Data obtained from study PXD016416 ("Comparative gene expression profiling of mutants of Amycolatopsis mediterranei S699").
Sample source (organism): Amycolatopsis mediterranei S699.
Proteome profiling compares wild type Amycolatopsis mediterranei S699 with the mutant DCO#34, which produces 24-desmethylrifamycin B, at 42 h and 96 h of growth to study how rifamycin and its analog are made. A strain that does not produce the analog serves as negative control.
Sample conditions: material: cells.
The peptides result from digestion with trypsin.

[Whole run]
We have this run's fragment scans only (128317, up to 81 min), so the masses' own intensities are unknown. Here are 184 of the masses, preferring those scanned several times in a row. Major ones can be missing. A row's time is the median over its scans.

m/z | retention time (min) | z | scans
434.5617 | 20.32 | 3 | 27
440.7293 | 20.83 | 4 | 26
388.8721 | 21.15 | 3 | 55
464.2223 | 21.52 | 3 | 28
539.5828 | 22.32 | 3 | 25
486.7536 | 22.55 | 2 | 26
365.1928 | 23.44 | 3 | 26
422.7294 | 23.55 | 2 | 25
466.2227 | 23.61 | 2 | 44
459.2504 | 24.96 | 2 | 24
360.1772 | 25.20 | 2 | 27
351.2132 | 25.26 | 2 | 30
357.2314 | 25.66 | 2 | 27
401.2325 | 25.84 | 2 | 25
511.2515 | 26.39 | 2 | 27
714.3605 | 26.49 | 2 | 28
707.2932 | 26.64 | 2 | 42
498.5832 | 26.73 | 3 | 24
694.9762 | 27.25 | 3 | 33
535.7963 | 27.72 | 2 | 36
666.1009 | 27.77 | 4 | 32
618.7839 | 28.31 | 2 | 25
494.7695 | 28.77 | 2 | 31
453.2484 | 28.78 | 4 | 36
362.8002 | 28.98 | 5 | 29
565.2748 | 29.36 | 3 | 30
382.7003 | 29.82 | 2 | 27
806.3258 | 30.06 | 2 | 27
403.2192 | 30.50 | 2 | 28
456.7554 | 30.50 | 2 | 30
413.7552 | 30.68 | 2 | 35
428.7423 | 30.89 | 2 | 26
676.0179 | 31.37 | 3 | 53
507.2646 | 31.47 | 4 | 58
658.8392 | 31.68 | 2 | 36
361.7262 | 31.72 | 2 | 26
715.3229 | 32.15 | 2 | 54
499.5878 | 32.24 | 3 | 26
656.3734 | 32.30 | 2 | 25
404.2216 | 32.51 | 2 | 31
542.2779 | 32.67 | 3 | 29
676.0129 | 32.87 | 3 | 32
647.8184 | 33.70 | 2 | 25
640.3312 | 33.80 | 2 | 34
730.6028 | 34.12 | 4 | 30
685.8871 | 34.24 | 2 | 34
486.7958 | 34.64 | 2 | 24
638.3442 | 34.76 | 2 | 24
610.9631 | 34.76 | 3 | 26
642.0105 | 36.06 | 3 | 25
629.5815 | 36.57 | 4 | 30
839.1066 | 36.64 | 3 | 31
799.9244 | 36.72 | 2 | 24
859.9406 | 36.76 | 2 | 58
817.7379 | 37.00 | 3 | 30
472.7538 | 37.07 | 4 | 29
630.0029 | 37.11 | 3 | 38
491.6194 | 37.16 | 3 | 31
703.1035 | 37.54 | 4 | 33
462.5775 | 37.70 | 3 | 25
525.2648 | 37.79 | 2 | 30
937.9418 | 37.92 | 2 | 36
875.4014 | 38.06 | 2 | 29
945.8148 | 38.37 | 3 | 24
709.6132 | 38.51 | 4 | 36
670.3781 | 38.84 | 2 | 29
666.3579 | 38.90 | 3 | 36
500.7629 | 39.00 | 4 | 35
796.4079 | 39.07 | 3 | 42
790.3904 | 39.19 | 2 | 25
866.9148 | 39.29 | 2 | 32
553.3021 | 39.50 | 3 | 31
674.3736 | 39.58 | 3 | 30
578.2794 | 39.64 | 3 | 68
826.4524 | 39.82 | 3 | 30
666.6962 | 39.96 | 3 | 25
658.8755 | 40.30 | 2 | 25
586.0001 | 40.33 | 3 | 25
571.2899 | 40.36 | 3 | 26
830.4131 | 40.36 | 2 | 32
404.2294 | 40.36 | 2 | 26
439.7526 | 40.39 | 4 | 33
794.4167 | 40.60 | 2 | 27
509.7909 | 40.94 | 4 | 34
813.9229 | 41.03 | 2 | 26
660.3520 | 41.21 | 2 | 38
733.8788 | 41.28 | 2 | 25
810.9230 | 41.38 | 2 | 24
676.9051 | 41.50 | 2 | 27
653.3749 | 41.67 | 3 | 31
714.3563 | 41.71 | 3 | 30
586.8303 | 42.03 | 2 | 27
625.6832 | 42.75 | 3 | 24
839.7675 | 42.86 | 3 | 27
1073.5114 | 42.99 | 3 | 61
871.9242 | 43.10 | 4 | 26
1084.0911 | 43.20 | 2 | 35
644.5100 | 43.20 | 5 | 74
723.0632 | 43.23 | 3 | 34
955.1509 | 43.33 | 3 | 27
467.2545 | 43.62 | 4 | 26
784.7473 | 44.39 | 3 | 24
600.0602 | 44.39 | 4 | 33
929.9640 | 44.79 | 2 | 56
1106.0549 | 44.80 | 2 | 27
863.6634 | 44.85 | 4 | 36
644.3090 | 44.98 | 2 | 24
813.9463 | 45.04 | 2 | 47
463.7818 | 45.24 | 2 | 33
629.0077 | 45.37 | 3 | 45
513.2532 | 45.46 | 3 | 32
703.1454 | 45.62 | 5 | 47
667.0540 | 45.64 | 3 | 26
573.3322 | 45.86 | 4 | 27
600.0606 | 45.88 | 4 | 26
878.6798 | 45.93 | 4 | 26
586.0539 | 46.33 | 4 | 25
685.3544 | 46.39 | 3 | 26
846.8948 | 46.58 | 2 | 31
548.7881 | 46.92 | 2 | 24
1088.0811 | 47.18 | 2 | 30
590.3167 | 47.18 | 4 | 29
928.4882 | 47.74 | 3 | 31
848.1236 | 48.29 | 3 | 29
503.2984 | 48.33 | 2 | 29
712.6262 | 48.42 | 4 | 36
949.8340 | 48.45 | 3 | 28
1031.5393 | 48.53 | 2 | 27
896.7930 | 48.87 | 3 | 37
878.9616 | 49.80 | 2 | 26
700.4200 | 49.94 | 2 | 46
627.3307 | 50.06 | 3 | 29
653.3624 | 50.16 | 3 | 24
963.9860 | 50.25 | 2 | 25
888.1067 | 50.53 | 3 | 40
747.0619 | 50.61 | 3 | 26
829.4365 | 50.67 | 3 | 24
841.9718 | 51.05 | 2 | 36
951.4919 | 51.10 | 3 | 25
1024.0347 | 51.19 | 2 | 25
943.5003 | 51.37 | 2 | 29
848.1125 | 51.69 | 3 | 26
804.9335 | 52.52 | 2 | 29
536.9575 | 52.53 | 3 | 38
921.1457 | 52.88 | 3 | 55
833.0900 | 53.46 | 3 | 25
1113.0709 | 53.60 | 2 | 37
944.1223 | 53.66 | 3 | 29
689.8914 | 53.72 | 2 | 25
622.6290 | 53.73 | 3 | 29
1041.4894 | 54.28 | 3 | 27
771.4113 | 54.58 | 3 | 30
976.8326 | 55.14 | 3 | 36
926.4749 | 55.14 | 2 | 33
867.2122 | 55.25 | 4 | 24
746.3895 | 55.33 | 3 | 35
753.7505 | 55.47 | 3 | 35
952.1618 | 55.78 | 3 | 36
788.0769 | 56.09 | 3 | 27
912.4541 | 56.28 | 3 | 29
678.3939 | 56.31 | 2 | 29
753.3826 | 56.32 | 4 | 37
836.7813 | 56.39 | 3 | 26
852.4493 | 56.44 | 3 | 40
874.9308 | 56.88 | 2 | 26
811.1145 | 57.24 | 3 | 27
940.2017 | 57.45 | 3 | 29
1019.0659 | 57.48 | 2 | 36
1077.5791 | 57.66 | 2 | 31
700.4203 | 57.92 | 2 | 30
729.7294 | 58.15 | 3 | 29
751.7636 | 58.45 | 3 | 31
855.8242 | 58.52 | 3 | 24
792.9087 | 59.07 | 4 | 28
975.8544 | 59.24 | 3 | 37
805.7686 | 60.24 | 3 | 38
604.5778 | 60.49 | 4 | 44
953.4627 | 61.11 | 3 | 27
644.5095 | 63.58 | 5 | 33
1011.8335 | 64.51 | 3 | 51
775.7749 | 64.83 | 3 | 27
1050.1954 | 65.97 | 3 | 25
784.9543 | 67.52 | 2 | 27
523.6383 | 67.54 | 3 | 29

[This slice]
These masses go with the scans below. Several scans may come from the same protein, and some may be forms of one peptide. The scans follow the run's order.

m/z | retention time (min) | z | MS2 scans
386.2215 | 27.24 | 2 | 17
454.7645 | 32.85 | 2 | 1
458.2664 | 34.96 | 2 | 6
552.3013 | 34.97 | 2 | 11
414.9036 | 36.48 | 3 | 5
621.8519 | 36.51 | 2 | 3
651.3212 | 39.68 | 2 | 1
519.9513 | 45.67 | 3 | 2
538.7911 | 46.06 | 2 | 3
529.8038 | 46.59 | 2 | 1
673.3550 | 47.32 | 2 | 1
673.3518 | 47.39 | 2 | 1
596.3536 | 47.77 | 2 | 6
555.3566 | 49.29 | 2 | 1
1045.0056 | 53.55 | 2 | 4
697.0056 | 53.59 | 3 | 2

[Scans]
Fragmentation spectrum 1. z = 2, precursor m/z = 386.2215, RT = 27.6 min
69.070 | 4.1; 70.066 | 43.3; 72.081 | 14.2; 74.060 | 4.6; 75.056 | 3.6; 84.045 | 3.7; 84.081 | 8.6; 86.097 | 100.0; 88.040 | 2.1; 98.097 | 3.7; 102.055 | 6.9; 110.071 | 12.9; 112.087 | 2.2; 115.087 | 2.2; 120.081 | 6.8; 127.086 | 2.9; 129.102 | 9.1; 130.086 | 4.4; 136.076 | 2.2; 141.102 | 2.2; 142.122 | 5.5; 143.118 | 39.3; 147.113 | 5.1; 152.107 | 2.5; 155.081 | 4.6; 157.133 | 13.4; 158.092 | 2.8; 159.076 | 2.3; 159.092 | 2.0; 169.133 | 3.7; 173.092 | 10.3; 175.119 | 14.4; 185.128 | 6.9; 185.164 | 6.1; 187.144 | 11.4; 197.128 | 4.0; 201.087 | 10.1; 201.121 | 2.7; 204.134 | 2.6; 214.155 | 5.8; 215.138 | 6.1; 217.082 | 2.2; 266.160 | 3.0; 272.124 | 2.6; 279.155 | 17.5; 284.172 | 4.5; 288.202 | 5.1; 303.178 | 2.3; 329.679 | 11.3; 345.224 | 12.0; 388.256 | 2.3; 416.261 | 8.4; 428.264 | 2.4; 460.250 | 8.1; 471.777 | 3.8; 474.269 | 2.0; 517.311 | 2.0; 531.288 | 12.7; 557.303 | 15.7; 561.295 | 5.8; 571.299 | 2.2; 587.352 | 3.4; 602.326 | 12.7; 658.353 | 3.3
Call: LTPDGIR (0.95)
Matched peaks: 86.097 imm L/I, 70.066 imm P, 279.155 y5^2+, 557.303 y5, 175.119 y1, 345.224 y3, 187.144 a2, 329.679 y6^2+, 460.250 y4, 215.138 b2, 288.202 y2, 74.060 imm T, 197.128 b2-18, 658.353 y6, 158.092 y1-17, 112.087 imm R-17, 88.040 imm D

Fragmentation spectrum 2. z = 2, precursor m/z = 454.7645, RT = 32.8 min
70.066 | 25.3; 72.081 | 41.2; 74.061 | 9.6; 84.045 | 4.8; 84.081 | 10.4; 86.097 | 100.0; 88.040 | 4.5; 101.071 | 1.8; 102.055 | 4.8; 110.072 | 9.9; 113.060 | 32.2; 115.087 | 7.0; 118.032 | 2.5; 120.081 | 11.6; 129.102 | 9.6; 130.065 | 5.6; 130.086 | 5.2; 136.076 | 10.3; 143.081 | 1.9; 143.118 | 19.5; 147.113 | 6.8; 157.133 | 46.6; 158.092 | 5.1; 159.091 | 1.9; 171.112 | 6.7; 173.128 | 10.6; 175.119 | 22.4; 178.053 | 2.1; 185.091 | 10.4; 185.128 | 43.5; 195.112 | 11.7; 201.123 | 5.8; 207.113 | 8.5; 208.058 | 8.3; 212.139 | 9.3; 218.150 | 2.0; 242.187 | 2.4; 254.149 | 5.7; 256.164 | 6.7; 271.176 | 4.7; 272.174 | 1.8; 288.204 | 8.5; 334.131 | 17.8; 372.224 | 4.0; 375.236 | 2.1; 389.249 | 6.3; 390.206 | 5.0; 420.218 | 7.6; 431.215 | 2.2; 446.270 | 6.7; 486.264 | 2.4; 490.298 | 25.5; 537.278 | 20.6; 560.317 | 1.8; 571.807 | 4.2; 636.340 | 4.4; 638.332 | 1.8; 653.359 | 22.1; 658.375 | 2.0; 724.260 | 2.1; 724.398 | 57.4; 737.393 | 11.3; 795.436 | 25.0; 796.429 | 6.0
Call: LAAYTTLR (0.99)
Matched peaks: 86.097 imm L/I, 724.398 y6, 157.133 a2, 185.128 b2, 490.298 y4, 795.436 y7, 175.119 y1, 653.359 y5, 136.076 imm Y, 74.061 imm T, 288.204 y2, 115.087 internal AA-28, 256.164 b3, 389.249 y3, 158.092 y1-17, 271.176 y2-17, 636.340 y5-17, 372.224 y3-17, 143.081 internal AA

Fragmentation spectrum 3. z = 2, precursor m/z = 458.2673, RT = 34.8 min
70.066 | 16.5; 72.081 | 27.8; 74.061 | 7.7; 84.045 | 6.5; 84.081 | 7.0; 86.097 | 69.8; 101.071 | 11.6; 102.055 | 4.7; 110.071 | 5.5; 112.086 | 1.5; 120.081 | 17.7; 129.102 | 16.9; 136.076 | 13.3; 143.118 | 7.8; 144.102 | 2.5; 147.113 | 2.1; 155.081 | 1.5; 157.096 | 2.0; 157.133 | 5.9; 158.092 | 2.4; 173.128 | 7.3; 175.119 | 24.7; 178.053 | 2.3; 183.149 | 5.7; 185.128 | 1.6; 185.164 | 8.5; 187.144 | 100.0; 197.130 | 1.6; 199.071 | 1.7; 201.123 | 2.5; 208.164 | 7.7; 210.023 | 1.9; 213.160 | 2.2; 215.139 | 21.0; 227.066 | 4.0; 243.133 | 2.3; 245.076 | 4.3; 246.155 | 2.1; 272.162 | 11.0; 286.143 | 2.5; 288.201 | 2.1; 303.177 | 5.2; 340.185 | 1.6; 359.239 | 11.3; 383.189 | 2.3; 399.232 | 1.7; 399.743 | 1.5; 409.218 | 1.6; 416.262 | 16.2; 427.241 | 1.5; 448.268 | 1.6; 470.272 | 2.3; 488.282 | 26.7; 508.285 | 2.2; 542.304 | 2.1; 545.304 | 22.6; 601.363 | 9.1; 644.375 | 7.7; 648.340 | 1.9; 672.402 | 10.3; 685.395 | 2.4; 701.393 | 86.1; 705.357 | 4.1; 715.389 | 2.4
Call: TLGVEIGAR (0.99)
Matched peaks: 187.144 a2, 701.393 y7, 86.097 imm L/I, 72.081 imm V, 175.119 y1, 545.304 y5, 215.139 b2, 129.102 internal GV-28, 416.262 y4, 272.162 b3, 74.061 a1, 644.375 y6, 84.045 imm E-18, 303.177 y3, 102.055 imm E, 158.092 y1-17, 243.133 internal EI, 246.155 y2, 157.096 internal GV, 399.232 y4-17, 197.130 b2-18, 112.086 imm R-17
Likely also present: EDALEAIR, charge 2, m/z 458.74; its peaks: 245.076 b2, 288.201 y2, 359.239 y3, 488.282 y4, 601.363 y5, 672.402 y6

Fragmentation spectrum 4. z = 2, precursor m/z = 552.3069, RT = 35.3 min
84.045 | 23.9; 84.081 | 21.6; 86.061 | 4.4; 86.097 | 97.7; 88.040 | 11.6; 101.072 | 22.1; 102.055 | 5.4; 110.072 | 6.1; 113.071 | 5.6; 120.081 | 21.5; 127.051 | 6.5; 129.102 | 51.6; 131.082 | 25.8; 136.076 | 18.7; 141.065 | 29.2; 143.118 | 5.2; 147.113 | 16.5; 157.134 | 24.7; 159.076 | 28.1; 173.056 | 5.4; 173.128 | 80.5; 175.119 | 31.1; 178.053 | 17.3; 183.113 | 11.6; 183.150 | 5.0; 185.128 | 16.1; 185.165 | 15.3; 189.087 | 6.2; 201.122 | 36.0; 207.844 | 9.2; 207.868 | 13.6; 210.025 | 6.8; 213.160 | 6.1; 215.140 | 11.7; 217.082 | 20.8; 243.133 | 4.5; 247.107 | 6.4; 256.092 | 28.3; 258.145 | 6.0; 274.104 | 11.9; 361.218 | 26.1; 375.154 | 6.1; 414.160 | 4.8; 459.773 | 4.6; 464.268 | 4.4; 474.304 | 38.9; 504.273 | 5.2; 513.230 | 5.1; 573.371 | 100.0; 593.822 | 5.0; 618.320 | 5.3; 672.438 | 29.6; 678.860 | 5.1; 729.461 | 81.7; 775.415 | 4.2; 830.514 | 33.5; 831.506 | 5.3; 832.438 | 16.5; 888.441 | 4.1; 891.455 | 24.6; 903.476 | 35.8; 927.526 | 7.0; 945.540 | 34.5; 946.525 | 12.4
Call: GTDTGVVLSVR (0.99)
Matched peaks: 573.371 y5, 86.097 imm L/I, 729.461 y7, 173.128 internal LS-28, 474.304 y4, 201.122 internal LS, 945.540 y9, 830.514 y8, 175.119 y1, 672.438 y6, 141.065 b2-18, 256.092 b3-18, 159.076 b2, 361.218 y3, 131.082 a2, 217.082 internal TD, 185.165 internal VL-28, 274.104 b3, 88.040 imm D, 183.113 internal LS-18, 927.526 y9-18, 189.087 internal TD-28, 375.154 b4, 213.160 internal VL, 258.145 internal TGV, 513.230 b6-18, 414.160 b5-18, 464.268 y9-18^2+

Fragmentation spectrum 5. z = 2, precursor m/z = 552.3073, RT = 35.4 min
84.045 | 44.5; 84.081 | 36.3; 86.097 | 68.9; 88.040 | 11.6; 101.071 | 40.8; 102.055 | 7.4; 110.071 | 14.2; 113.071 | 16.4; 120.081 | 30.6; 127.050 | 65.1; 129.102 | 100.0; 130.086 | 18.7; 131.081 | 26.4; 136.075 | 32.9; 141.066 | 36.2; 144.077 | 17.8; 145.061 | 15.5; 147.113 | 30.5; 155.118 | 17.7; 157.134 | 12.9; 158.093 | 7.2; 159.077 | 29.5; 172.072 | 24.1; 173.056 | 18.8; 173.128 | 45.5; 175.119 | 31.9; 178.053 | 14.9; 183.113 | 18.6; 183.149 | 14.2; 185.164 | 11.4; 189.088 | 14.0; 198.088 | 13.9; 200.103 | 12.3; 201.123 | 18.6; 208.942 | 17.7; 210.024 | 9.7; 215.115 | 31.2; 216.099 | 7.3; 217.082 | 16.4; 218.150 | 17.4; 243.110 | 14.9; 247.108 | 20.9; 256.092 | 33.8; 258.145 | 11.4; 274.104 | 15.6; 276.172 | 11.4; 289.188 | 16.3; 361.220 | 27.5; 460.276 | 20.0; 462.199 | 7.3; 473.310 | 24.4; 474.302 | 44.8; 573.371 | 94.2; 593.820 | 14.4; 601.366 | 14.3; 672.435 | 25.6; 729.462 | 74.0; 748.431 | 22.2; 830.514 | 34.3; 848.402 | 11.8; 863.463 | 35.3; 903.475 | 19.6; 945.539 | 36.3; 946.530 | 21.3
The same precursor as scan 4 and at about the same time. The peaks in common include that scan's y1, y3, y4, y5, y6, y7, y8 and y9.
Call: GTDTGVVLSVR (0.99)
Matched peaks: 573.371 y5, 729.462 y7, 86.097 imm L/I, 474.302 y4, 945.539 y9, 141.066 b2-18, 830.514 y8, 256.092 b3-18, 175.119 y1, 159.077 b2, 361.220 y3, 131.081 a2, 672.435 y6, 274.104 b3, 88.040 imm D, 258.145 internal TGV, 158.093 y1-17

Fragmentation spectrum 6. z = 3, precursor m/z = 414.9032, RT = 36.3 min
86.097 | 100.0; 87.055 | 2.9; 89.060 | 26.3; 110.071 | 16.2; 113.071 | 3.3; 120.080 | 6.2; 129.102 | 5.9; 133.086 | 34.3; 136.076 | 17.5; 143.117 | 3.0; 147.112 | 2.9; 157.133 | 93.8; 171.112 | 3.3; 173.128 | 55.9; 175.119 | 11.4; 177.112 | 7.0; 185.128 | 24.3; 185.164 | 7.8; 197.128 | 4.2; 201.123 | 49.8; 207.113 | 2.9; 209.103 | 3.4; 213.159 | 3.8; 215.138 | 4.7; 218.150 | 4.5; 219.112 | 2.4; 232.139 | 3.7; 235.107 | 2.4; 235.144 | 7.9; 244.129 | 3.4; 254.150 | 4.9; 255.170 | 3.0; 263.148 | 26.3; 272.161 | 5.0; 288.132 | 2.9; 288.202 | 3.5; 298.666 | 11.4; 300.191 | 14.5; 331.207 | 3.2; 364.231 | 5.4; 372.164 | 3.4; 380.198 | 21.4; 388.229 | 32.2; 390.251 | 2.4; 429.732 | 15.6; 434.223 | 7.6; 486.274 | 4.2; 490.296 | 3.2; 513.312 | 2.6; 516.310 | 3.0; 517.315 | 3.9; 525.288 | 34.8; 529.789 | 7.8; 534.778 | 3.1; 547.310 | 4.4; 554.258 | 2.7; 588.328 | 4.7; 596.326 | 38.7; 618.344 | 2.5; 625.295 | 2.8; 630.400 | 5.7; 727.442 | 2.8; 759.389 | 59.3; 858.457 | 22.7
Call: ALSLVYAHGVGR (0.99)
Matched peaks: 86.097 imm L/I, 157.133 a2, 759.389 y7, 173.128 internal LS-28, 201.123 internal LS, 596.326 y6, 525.288 y5, 388.229 y4, 263.148 y5^2+, 185.128 b2, 858.457 y8, 380.198 y7^2+, 136.076 imm Y, 110.071 imm H, 429.732 y8^2+, 300.191 internal SLV, 298.666 y6^2+, 175.119 y1, 529.789 y10^2+, 185.164 internal LV-28, 272.161 b3, 254.150 b3-18, 486.274 y9^2+, 213.159 internal LV, 232.139 y2, 209.103 internal AH, 372.164 internal YAH, 331.207 y3, 207.113 internal YA-28, 235.107 internal YA
Likely also present: KDFYAALSEAK, charge 3, m/z 414.88; its peaks: 147.112 y1, 218.150 y2, 244.129 b2, 434.223 y4, 547.310 y5, 554.258 b4, 618.344 y6, 625.295 b5

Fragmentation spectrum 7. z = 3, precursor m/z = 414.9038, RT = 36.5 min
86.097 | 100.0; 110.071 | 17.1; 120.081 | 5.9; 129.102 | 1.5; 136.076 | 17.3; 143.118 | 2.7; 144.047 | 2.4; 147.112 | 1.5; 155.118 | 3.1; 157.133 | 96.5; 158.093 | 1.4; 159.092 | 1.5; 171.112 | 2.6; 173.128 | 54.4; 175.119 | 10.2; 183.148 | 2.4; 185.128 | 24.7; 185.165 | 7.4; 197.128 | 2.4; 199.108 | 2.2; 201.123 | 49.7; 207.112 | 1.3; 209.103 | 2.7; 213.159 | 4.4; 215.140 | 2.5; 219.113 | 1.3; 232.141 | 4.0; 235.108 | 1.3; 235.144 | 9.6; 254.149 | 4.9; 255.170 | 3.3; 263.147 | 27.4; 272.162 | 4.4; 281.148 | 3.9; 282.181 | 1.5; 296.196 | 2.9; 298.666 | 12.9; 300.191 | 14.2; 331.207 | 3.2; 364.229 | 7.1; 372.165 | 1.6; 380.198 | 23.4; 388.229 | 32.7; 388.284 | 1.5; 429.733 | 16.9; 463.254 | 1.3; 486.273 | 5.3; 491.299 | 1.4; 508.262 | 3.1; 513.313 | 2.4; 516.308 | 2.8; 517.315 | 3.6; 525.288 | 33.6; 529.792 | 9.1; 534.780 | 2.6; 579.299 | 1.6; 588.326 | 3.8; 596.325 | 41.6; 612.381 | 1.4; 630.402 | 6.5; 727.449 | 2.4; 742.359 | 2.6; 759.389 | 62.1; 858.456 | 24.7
Same precursor as scan 6 and at about the same time. Shared peaks include scan 6's y6, y6^2+, y7, y7^2+, y8, y8^2+, y9^2+ and y10^2+.
Call: ALSLVYAHGVGR (0.99)
Matched peaks: 86.097 imm L/I, 157.133 a2, 759.389 y7, 173.128 internal LS-28, 201.123 internal LS, 596.325 y6, 525.288 y5, 388.229 y4, 263.147 y5^2+, 858.456 y8, 185.128 b2, 380.198 y7^2+, 136.076 imm Y, 110.071 imm H, 429.733 y8^2+, 300.191 internal SLV, 298.666 y6^2+, 175.119 y1, 529.792 y10^2+, 185.165 internal LV-28, 486.273 y9^2+, 254.149 b3-18, 272.162 b3, 213.159 internal LV, 232.141 y2, 331.207 y3, 508.262 y5-17, 209.103 internal AH, 742.359 y7-17, 372.165 internal YAH, 579.299 y6-17, 282.181 internal SLV-18, 158.093 y1-17, 235.108 internal YA, 463.254 internal SLVY, 207.112 internal YA-28

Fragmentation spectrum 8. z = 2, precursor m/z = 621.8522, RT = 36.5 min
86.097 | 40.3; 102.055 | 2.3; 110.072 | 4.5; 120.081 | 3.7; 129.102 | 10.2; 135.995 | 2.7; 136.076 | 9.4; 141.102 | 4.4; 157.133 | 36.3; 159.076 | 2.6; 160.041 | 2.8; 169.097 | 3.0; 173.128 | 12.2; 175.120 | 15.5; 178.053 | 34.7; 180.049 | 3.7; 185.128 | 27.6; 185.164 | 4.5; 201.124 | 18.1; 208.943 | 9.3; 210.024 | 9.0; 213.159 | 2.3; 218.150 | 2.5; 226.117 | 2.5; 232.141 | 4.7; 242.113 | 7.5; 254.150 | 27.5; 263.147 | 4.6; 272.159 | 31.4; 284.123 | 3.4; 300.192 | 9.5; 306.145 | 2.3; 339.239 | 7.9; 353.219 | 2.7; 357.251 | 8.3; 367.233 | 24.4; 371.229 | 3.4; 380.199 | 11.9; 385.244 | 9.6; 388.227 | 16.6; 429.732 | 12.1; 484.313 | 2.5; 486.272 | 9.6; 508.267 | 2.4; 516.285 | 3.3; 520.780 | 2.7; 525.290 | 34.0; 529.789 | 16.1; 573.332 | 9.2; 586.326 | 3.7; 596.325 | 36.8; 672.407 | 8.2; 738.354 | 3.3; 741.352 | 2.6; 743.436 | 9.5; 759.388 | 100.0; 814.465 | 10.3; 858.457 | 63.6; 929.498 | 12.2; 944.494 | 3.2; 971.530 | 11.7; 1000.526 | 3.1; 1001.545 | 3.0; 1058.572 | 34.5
The same neutral mass as scan 7, in a different charge state and at about the same time. The peaks in common include that scan's y5, y6, y7, y7^2+, y8, y8^2+, y9^2+ and y10^2+.
Call: ALSLVYAHGVGR (0.99)
Matched peaks: 759.388 y7, 858.457 y8, 86.097 imm L/I, 596.325 y6, 157.133 a2, 1058.572 y10, 525.290 y5, 272.159 b3, 185.128 b2, 254.150 b3-18, 367.233 b4-18, 201.124 internal LS, 388.227 y4, 529.789 y10^2+, 175.120 y1, 173.128 internal LS-28, 429.732 y8^2+, 380.199 y7^2+, 971.530 y9, 486.272 y9^2+, 385.244 b4, 300.192 internal SLV, 136.076 imm Y, 357.251 a4, 232.141 y2, 185.164 internal LV-28, 110.072 imm H, 586.326 y11^2+, 520.780 y10-18^2+, 484.313 b5, 508.267 y5-17, 213.159 internal LV
Likely also present: SGPADAAVGIEVR, charge 2, m/z 621.33; its peaks: 242.113 b3, 573.332 y5, 672.407 y6, 743.436 y7, 929.498 y9

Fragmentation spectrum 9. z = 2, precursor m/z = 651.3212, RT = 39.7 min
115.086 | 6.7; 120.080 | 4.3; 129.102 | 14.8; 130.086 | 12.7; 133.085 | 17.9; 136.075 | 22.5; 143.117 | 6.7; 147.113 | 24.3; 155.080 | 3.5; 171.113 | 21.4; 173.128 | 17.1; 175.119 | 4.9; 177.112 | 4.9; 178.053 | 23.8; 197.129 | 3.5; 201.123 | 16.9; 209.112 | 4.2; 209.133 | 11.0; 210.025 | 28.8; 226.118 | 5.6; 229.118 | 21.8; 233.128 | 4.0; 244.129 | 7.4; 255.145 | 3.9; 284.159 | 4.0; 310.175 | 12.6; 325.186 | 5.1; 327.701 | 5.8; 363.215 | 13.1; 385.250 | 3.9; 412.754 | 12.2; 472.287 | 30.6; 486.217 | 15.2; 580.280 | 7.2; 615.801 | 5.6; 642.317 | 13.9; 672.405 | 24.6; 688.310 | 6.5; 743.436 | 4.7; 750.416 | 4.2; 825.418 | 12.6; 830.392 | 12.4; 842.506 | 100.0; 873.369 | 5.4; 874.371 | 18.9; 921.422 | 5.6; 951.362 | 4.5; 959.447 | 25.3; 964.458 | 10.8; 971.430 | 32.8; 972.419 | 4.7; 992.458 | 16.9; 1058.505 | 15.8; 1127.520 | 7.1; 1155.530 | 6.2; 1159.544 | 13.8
Call: unknown

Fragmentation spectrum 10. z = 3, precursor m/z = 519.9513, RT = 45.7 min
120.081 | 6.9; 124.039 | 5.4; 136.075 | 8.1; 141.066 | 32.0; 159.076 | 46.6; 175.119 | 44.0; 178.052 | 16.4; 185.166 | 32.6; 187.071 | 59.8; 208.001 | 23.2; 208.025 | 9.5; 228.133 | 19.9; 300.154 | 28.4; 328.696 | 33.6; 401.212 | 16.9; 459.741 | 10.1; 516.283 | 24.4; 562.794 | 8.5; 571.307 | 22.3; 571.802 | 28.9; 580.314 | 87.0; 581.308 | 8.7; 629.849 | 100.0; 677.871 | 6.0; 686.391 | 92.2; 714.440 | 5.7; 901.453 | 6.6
Call: GELVQLFDRVPER (0.99)
Matched peaks: 629.849 y10^2+, 686.391 y11^2+, 580.314 y9^2+, 187.071 b2, 159.076 a2, 175.119 y1, 328.696 y5^2+, 571.802 y9-17^2+, 300.154 b3, 516.283 y8^2+, 571.307 y9-18^2+, 228.133 internal VQ, 401.212 y3, 459.741 y7^2+, 120.081 imm F, 901.453 y7-17, 677.871 y11-17^2+

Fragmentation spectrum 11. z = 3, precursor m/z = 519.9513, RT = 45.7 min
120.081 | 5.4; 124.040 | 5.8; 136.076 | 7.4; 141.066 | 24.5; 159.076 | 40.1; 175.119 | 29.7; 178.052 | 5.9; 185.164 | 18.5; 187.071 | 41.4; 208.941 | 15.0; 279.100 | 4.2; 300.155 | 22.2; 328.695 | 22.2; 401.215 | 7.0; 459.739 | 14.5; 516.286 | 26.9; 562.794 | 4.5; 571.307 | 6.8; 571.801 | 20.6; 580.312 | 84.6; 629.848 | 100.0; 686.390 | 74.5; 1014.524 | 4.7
The same precursor as scan 10 and at about the same time. Shared peaks include that scan's y1, y3, y5^2+, y7^2+, y8^2+, y9^2+, y10^2+ and y11^2+.
Call: GELVQLFDRVPER (0.99)
Matched peaks: 629.848 y10^2+, 580.312 y9^2+, 686.390 y11^2+, 187.071 b2, 159.076 a2, 175.119 y1, 516.286 y8^2+, 328.695 y5^2+, 300.155 b3, 571.801 y9-17^2+, 459.739 y7^2+, 401.215 y3, 571.307 y9-18^2+, 120.081 imm F

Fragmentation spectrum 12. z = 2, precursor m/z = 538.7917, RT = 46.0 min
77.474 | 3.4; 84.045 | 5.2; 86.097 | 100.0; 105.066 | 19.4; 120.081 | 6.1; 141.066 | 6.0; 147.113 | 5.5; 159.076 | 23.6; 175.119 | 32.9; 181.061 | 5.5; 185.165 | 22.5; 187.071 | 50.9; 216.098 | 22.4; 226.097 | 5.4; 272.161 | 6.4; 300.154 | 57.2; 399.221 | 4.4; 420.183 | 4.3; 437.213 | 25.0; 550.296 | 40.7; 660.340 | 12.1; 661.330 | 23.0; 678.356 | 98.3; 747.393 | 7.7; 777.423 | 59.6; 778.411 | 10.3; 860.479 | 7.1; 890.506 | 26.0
Relative to scan 10, this peptide measures about 481.26 Da lighter. Shared peaks include that scan's b2, b3 and y1.
Call: GELVQLFDR (0.99)
Matched peaks: 86.097 imm L/I, 678.356 y5, 777.423 y6, 300.154 b3, 187.071 b2, 550.296 y4, 175.119 y1, 890.506 y7, 437.213 y3, 159.076 a2, 661.330 y5-17, 660.340 y5-18, 272.161 a3, 120.081 imm F, 84.045 imm E-18, 399.221 b4, 420.183 y3-17

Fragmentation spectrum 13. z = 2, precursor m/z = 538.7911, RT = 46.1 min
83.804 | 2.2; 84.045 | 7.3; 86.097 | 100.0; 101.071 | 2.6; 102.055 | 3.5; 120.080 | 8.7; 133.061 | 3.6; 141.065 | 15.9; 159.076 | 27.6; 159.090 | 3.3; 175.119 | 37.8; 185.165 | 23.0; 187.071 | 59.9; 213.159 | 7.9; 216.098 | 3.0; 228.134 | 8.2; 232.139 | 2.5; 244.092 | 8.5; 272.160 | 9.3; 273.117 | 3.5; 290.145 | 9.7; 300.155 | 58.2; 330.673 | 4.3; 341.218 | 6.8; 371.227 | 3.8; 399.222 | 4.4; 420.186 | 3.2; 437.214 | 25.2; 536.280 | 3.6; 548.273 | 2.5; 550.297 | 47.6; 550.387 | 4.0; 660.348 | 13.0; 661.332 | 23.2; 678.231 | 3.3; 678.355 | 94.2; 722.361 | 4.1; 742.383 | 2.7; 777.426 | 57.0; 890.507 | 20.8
Same precursor as scan 12 and at about the same time. Recurring here: that scan's b3, b4, y1, y3, y4, y5, y6 and y7.
Call: GELVQLFDR (0.99)
Matched peaks: 86.097 imm L/I, 678.355 y5, 187.071 b2, 300.155 b3, 777.426 y6, 550.297 y4, 175.119 y1, 159.076 a2, 437.214 y3, 661.332 y5-17, 185.165 internal LV-28, 890.507 y7, 660.348 y5-18, 290.145 y2, 272.160 a3, 120.080 imm F, 228.134 internal VQ, 213.159 internal LV, 84.045 imm E-18, 341.218 internal LVQ, 399.222 b4, 330.673 y5-18^2+, 371.227 a4, 273.117 y2-17, 102.055 imm E, 420.186 y3-17, 101.071 imm Q

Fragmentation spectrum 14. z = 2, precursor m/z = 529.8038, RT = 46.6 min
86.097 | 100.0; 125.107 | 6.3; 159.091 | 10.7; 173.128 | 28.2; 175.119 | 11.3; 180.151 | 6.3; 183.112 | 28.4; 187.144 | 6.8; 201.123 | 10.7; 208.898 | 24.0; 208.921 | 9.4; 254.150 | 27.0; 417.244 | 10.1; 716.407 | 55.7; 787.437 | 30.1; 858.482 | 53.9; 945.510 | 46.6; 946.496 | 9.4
Call: LSAAWLIER (0.99)
Matched peaks: 86.097 imm L/I, 716.407 y5, 858.482 y7, 945.510 y8, 787.437 y6, 183.112 b2-18, 173.128 a2, 254.150 b3-18, 175.119 y1, 201.123 b2, 159.091 imm W, 417.244 y3

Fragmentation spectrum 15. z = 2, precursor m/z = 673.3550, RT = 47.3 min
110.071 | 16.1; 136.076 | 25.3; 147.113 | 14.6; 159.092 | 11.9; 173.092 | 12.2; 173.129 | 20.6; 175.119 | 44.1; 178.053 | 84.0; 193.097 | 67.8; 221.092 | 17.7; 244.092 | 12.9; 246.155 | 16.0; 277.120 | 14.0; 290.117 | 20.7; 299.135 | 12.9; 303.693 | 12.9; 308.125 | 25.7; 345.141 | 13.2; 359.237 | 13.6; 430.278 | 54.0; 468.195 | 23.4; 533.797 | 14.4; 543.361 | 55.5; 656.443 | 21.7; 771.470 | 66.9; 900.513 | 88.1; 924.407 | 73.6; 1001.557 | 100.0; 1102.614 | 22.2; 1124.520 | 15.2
Call: GDATTEDLLALAR (0.99)
Matched peaks: 1001.557 y9, 900.513 y8, 771.470 y7, 543.361 y5, 430.278 y4, 175.119 y1, 1102.614 y10, 656.443 y6, 246.155 y2, 359.237 y3, 345.141 b4, 244.092 b3, 173.092 internal AT

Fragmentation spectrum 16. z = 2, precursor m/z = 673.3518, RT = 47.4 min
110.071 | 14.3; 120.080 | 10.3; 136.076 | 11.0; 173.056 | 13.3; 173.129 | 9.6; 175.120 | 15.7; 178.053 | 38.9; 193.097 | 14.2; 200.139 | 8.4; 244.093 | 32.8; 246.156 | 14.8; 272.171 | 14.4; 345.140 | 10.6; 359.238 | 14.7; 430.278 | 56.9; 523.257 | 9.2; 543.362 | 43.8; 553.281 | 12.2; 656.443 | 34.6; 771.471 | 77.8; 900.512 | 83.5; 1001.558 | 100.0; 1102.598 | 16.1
Same precursor as scan 15 and at about the same time. Recurring here: scan 15's y3, y4, y5, y6, y7, y8, y9 and y10.
Call: GDATTEDLLALAR (0.99)
Matched peaks: 1001.558 y9, 900.512 y8, 771.471 y7, 430.278 y4, 543.362 y5, 656.443 y6, 244.093 b3, 1102.598 y10, 175.120 y1, 246.156 y2, 359.238 y3, 173.056 b2, 345.140 b4

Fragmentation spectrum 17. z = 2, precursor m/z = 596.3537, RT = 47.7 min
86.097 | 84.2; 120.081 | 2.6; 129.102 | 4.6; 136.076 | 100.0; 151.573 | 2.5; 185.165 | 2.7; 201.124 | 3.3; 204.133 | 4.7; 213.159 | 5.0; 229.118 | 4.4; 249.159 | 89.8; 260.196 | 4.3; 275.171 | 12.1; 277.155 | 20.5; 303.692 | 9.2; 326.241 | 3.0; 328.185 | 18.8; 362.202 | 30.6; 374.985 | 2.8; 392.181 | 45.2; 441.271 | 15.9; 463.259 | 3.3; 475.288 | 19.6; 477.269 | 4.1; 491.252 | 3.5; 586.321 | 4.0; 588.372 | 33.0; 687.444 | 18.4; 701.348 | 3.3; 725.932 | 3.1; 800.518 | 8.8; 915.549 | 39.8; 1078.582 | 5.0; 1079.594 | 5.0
Call: LYDLVIISAGK (0.99)
Matched peaks: 136.076 imm Y, 249.159 a2, 86.097 imm L/I, 392.181 b3, 915.549 y9, 588.372 y6, 362.202 y4, 277.155 b2, 475.288 y5, 328.185 internal DLV, 687.444 y7, 441.271 internal DLVI, 275.171 y3, 800.518 y8, 213.159 internal LV, 204.133 y2, 129.102 y1-18, 229.118 internal DL, 586.321 b5-18, 491.252 internal YDLV, 201.124 internal IS, 326.241 internal LVI, 185.165 internal LV-28

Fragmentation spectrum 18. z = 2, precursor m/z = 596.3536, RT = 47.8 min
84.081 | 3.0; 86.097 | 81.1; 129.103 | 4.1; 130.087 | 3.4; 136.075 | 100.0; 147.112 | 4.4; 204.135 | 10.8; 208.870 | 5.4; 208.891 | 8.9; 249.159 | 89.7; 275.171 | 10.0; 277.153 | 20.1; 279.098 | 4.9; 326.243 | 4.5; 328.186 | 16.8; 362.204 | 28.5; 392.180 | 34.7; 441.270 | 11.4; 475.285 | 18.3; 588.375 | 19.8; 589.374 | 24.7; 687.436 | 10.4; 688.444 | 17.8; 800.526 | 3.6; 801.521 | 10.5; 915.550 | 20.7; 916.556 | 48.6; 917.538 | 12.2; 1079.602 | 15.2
Same precursor as scan 17 and at about the same time. Shared peaks include scan 17's y2, y3, y4, y5, y6, y7, y8 and y9.
Call: LYDLVIISAGK (0.99)
Matched peaks: 136.075 imm Y, 249.159 a2, 86.097 imm L/I, 392.180 b3, 362.204 y4, 915.550 y9, 277.153 b2, 588.375 y6, 475.285 y5, 328.186 internal DLV, 917.538 b8, 441.270 internal DLVI, 204.135 y2, 687.436 y7, 275.171 y3, 279.098 internal YD, 326.243 internal LVI, 147.112 y1, 129.103 y1-18, 800.526 y8, 130.087 y1-17, 84.081 imm K-17

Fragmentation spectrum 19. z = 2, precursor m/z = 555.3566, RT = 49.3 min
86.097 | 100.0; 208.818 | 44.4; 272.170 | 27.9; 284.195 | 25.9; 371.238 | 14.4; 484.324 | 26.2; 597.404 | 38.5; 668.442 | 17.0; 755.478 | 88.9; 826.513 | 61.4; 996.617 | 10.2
Call: LGLASALLVPR (0.99)
Matched peaks: 86.097 imm L/I, 755.478 y7, 826.513 y8, 597.404 y5, 272.170 y2, 484.324 y4, 284.195 b3, 668.442 y6, 371.238 y3, 996.617 y10

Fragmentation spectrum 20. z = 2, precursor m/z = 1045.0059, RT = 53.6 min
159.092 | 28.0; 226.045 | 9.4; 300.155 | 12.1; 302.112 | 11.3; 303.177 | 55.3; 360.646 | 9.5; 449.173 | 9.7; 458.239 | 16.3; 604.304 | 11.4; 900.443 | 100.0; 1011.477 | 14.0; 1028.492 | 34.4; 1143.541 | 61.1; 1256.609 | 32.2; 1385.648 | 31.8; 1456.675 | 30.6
Call: ALDWFAELDQPAQSVDQR (0.99)
Matched peaks: 900.443 y8, 1143.541 y10, 303.177 y2, 1028.492 y9, 1256.609 y11, 1385.648 y12, 1456.675 y13, 159.092 imm W, 1011.477 y9-17, 300.155 b3, 604.304 y5, 302.112 internal DW

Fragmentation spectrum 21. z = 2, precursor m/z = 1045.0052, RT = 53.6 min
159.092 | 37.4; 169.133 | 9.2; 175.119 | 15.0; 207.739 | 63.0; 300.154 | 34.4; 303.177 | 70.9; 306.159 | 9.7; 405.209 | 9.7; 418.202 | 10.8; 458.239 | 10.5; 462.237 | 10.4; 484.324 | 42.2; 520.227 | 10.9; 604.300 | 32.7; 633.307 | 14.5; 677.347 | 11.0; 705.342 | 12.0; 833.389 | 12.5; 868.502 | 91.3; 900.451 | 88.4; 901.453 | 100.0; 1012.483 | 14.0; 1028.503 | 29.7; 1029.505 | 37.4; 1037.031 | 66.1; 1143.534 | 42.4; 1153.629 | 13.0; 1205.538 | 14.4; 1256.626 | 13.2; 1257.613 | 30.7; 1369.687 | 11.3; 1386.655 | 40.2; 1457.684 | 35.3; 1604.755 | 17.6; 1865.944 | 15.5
Same precursor as scan 20 and at about the same time. Recurring here: that scan's b3, y2, y5, y8, y9, y10 and y11.
Call: ALDWFAELDQPAQSVDQR (0.99)
Matched peaks: 901.453 y8 M+1, 900.451 y8, 303.177 y2, 1143.534 y10, 159.092 imm W, 1029.505 y9 M+1, 300.154 b3, 604.300 y5, 1028.503 y9, 175.119 y1, 633.307 b5, 1256.626 y11, 833.389 b7, 418.202 y3

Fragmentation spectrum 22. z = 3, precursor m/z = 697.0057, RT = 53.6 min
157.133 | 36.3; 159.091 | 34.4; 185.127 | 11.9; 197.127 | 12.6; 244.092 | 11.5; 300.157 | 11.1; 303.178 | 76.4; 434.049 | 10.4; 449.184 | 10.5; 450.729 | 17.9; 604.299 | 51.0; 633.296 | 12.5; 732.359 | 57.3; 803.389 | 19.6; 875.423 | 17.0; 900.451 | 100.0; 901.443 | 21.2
The same neutral mass as scan 21, in a different charge state and at about the same time. The peaks in common include that scan's b3, b5, y2, y5 and y8.
Call: ALDWFAELDQPAQSVDQR (0.90)
Matched peaks: 900.451 y8, 303.178 y2, 732.359 y6, 604.299 y5, 157.133 a2, 159.091 imm W, 803.389 y7, 450.729 y8^2+, 633.296 b5, 185.127 b2, 244.092 internal DQ, 300.157 b3

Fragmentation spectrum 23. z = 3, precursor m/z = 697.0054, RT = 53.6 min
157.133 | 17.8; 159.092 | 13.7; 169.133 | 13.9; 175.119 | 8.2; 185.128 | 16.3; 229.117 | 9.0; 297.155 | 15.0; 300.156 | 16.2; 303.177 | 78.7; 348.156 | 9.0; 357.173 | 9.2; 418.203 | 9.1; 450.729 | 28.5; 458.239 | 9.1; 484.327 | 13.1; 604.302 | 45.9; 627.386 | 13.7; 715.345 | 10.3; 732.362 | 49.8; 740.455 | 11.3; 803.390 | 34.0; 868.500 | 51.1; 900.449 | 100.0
Same precursor as scan 22 and at about the same time. The peaks in common include scan 22's b2, b3, y2, y5, y6, y7, y8 and y8^2+.
Call: ALDWFAELDQPAQSVDQR (0.99)
Matched peaks: 900.449 y8, 303.177 y2, 732.362 y6, 604.302 y5, 803.390 y7, 450.729 y8^2+, 157.133 a2, 185.128 b2, 300.156 b3, 297.155 internal QPA, 159.092 imm W, 418.203 y3, 229.117 internal LD, 348.156 internal FAE, 175.119 y1

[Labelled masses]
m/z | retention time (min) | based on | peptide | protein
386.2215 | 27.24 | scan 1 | LTPDGIR | ABC transport system ATP-binding protein (A0A9R0P5K3)
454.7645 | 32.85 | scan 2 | LAAYTTLR | murB
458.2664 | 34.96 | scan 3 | TLGVEIGAR | murB
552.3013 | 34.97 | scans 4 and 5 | GTDTGVVLSVR | murB
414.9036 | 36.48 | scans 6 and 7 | ALSLVYAHGVGR | Oxygenase subunit protein (A0A9R0UAK2)
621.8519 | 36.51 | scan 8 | ALSLVYAHGVGR | Oxygenase subunit protein (A0A9R0UAK2)
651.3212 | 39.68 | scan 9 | not assigned | -
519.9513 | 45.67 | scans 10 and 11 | GELVQLFDRVPER | Oxygenase subunit protein (A0A9R0UAK2)
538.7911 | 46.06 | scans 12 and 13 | GELVQLFDR | Oxygenase subunit protein (A0A9R0UAK2)
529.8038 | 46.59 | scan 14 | LSAAWLIER | murB
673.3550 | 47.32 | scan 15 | GDATTEDLLALAR | murB
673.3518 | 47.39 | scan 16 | GDATTEDLLALAR | murB
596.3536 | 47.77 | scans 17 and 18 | LYDLVIISAGK | Oxygenase subunit protein (A0A9R0UAK2)
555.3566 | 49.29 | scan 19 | LGLASALLVPR | ABC transport system ATP-binding protein (A0A9R0P5K3)
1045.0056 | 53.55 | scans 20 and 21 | ALDWFAELDQPAQSVDQR | Oxygenase subunit protein (A0A9R0UAK2)
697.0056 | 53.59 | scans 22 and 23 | ALDWFAELDQPAQSVDQR | Oxygenase subunit protein (A0A9R0UAK2)

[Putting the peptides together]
- Scans 1 and 19: 2 peptides of ABC transport system ATP-binding protein (RAM_41295, A0A9R0P5K3). These scans cover residues 160-170 and 269-275 of its 319 residues.
- Scans 2, 3, 4, 5, 14, 15 and 16: 5 peptides of UDP-N-acetylenolpyruvoylglucosamine reductase (murB, A0A9R0U5W9). These scans cover residues 12-19, 169-179, 199-207, 278-286 and 314-326 of its 351 residues.
- Scans 6, 7, 8, 10, 11, 12, 13, 17, 18, 20, 21, 22 and 23: 5 peptides of Oxygenase subunit protein (RAM_26830, A0A9R0UAK2). These scans cover residues 87-104, 137-160 and 169-180 of its 408 residues.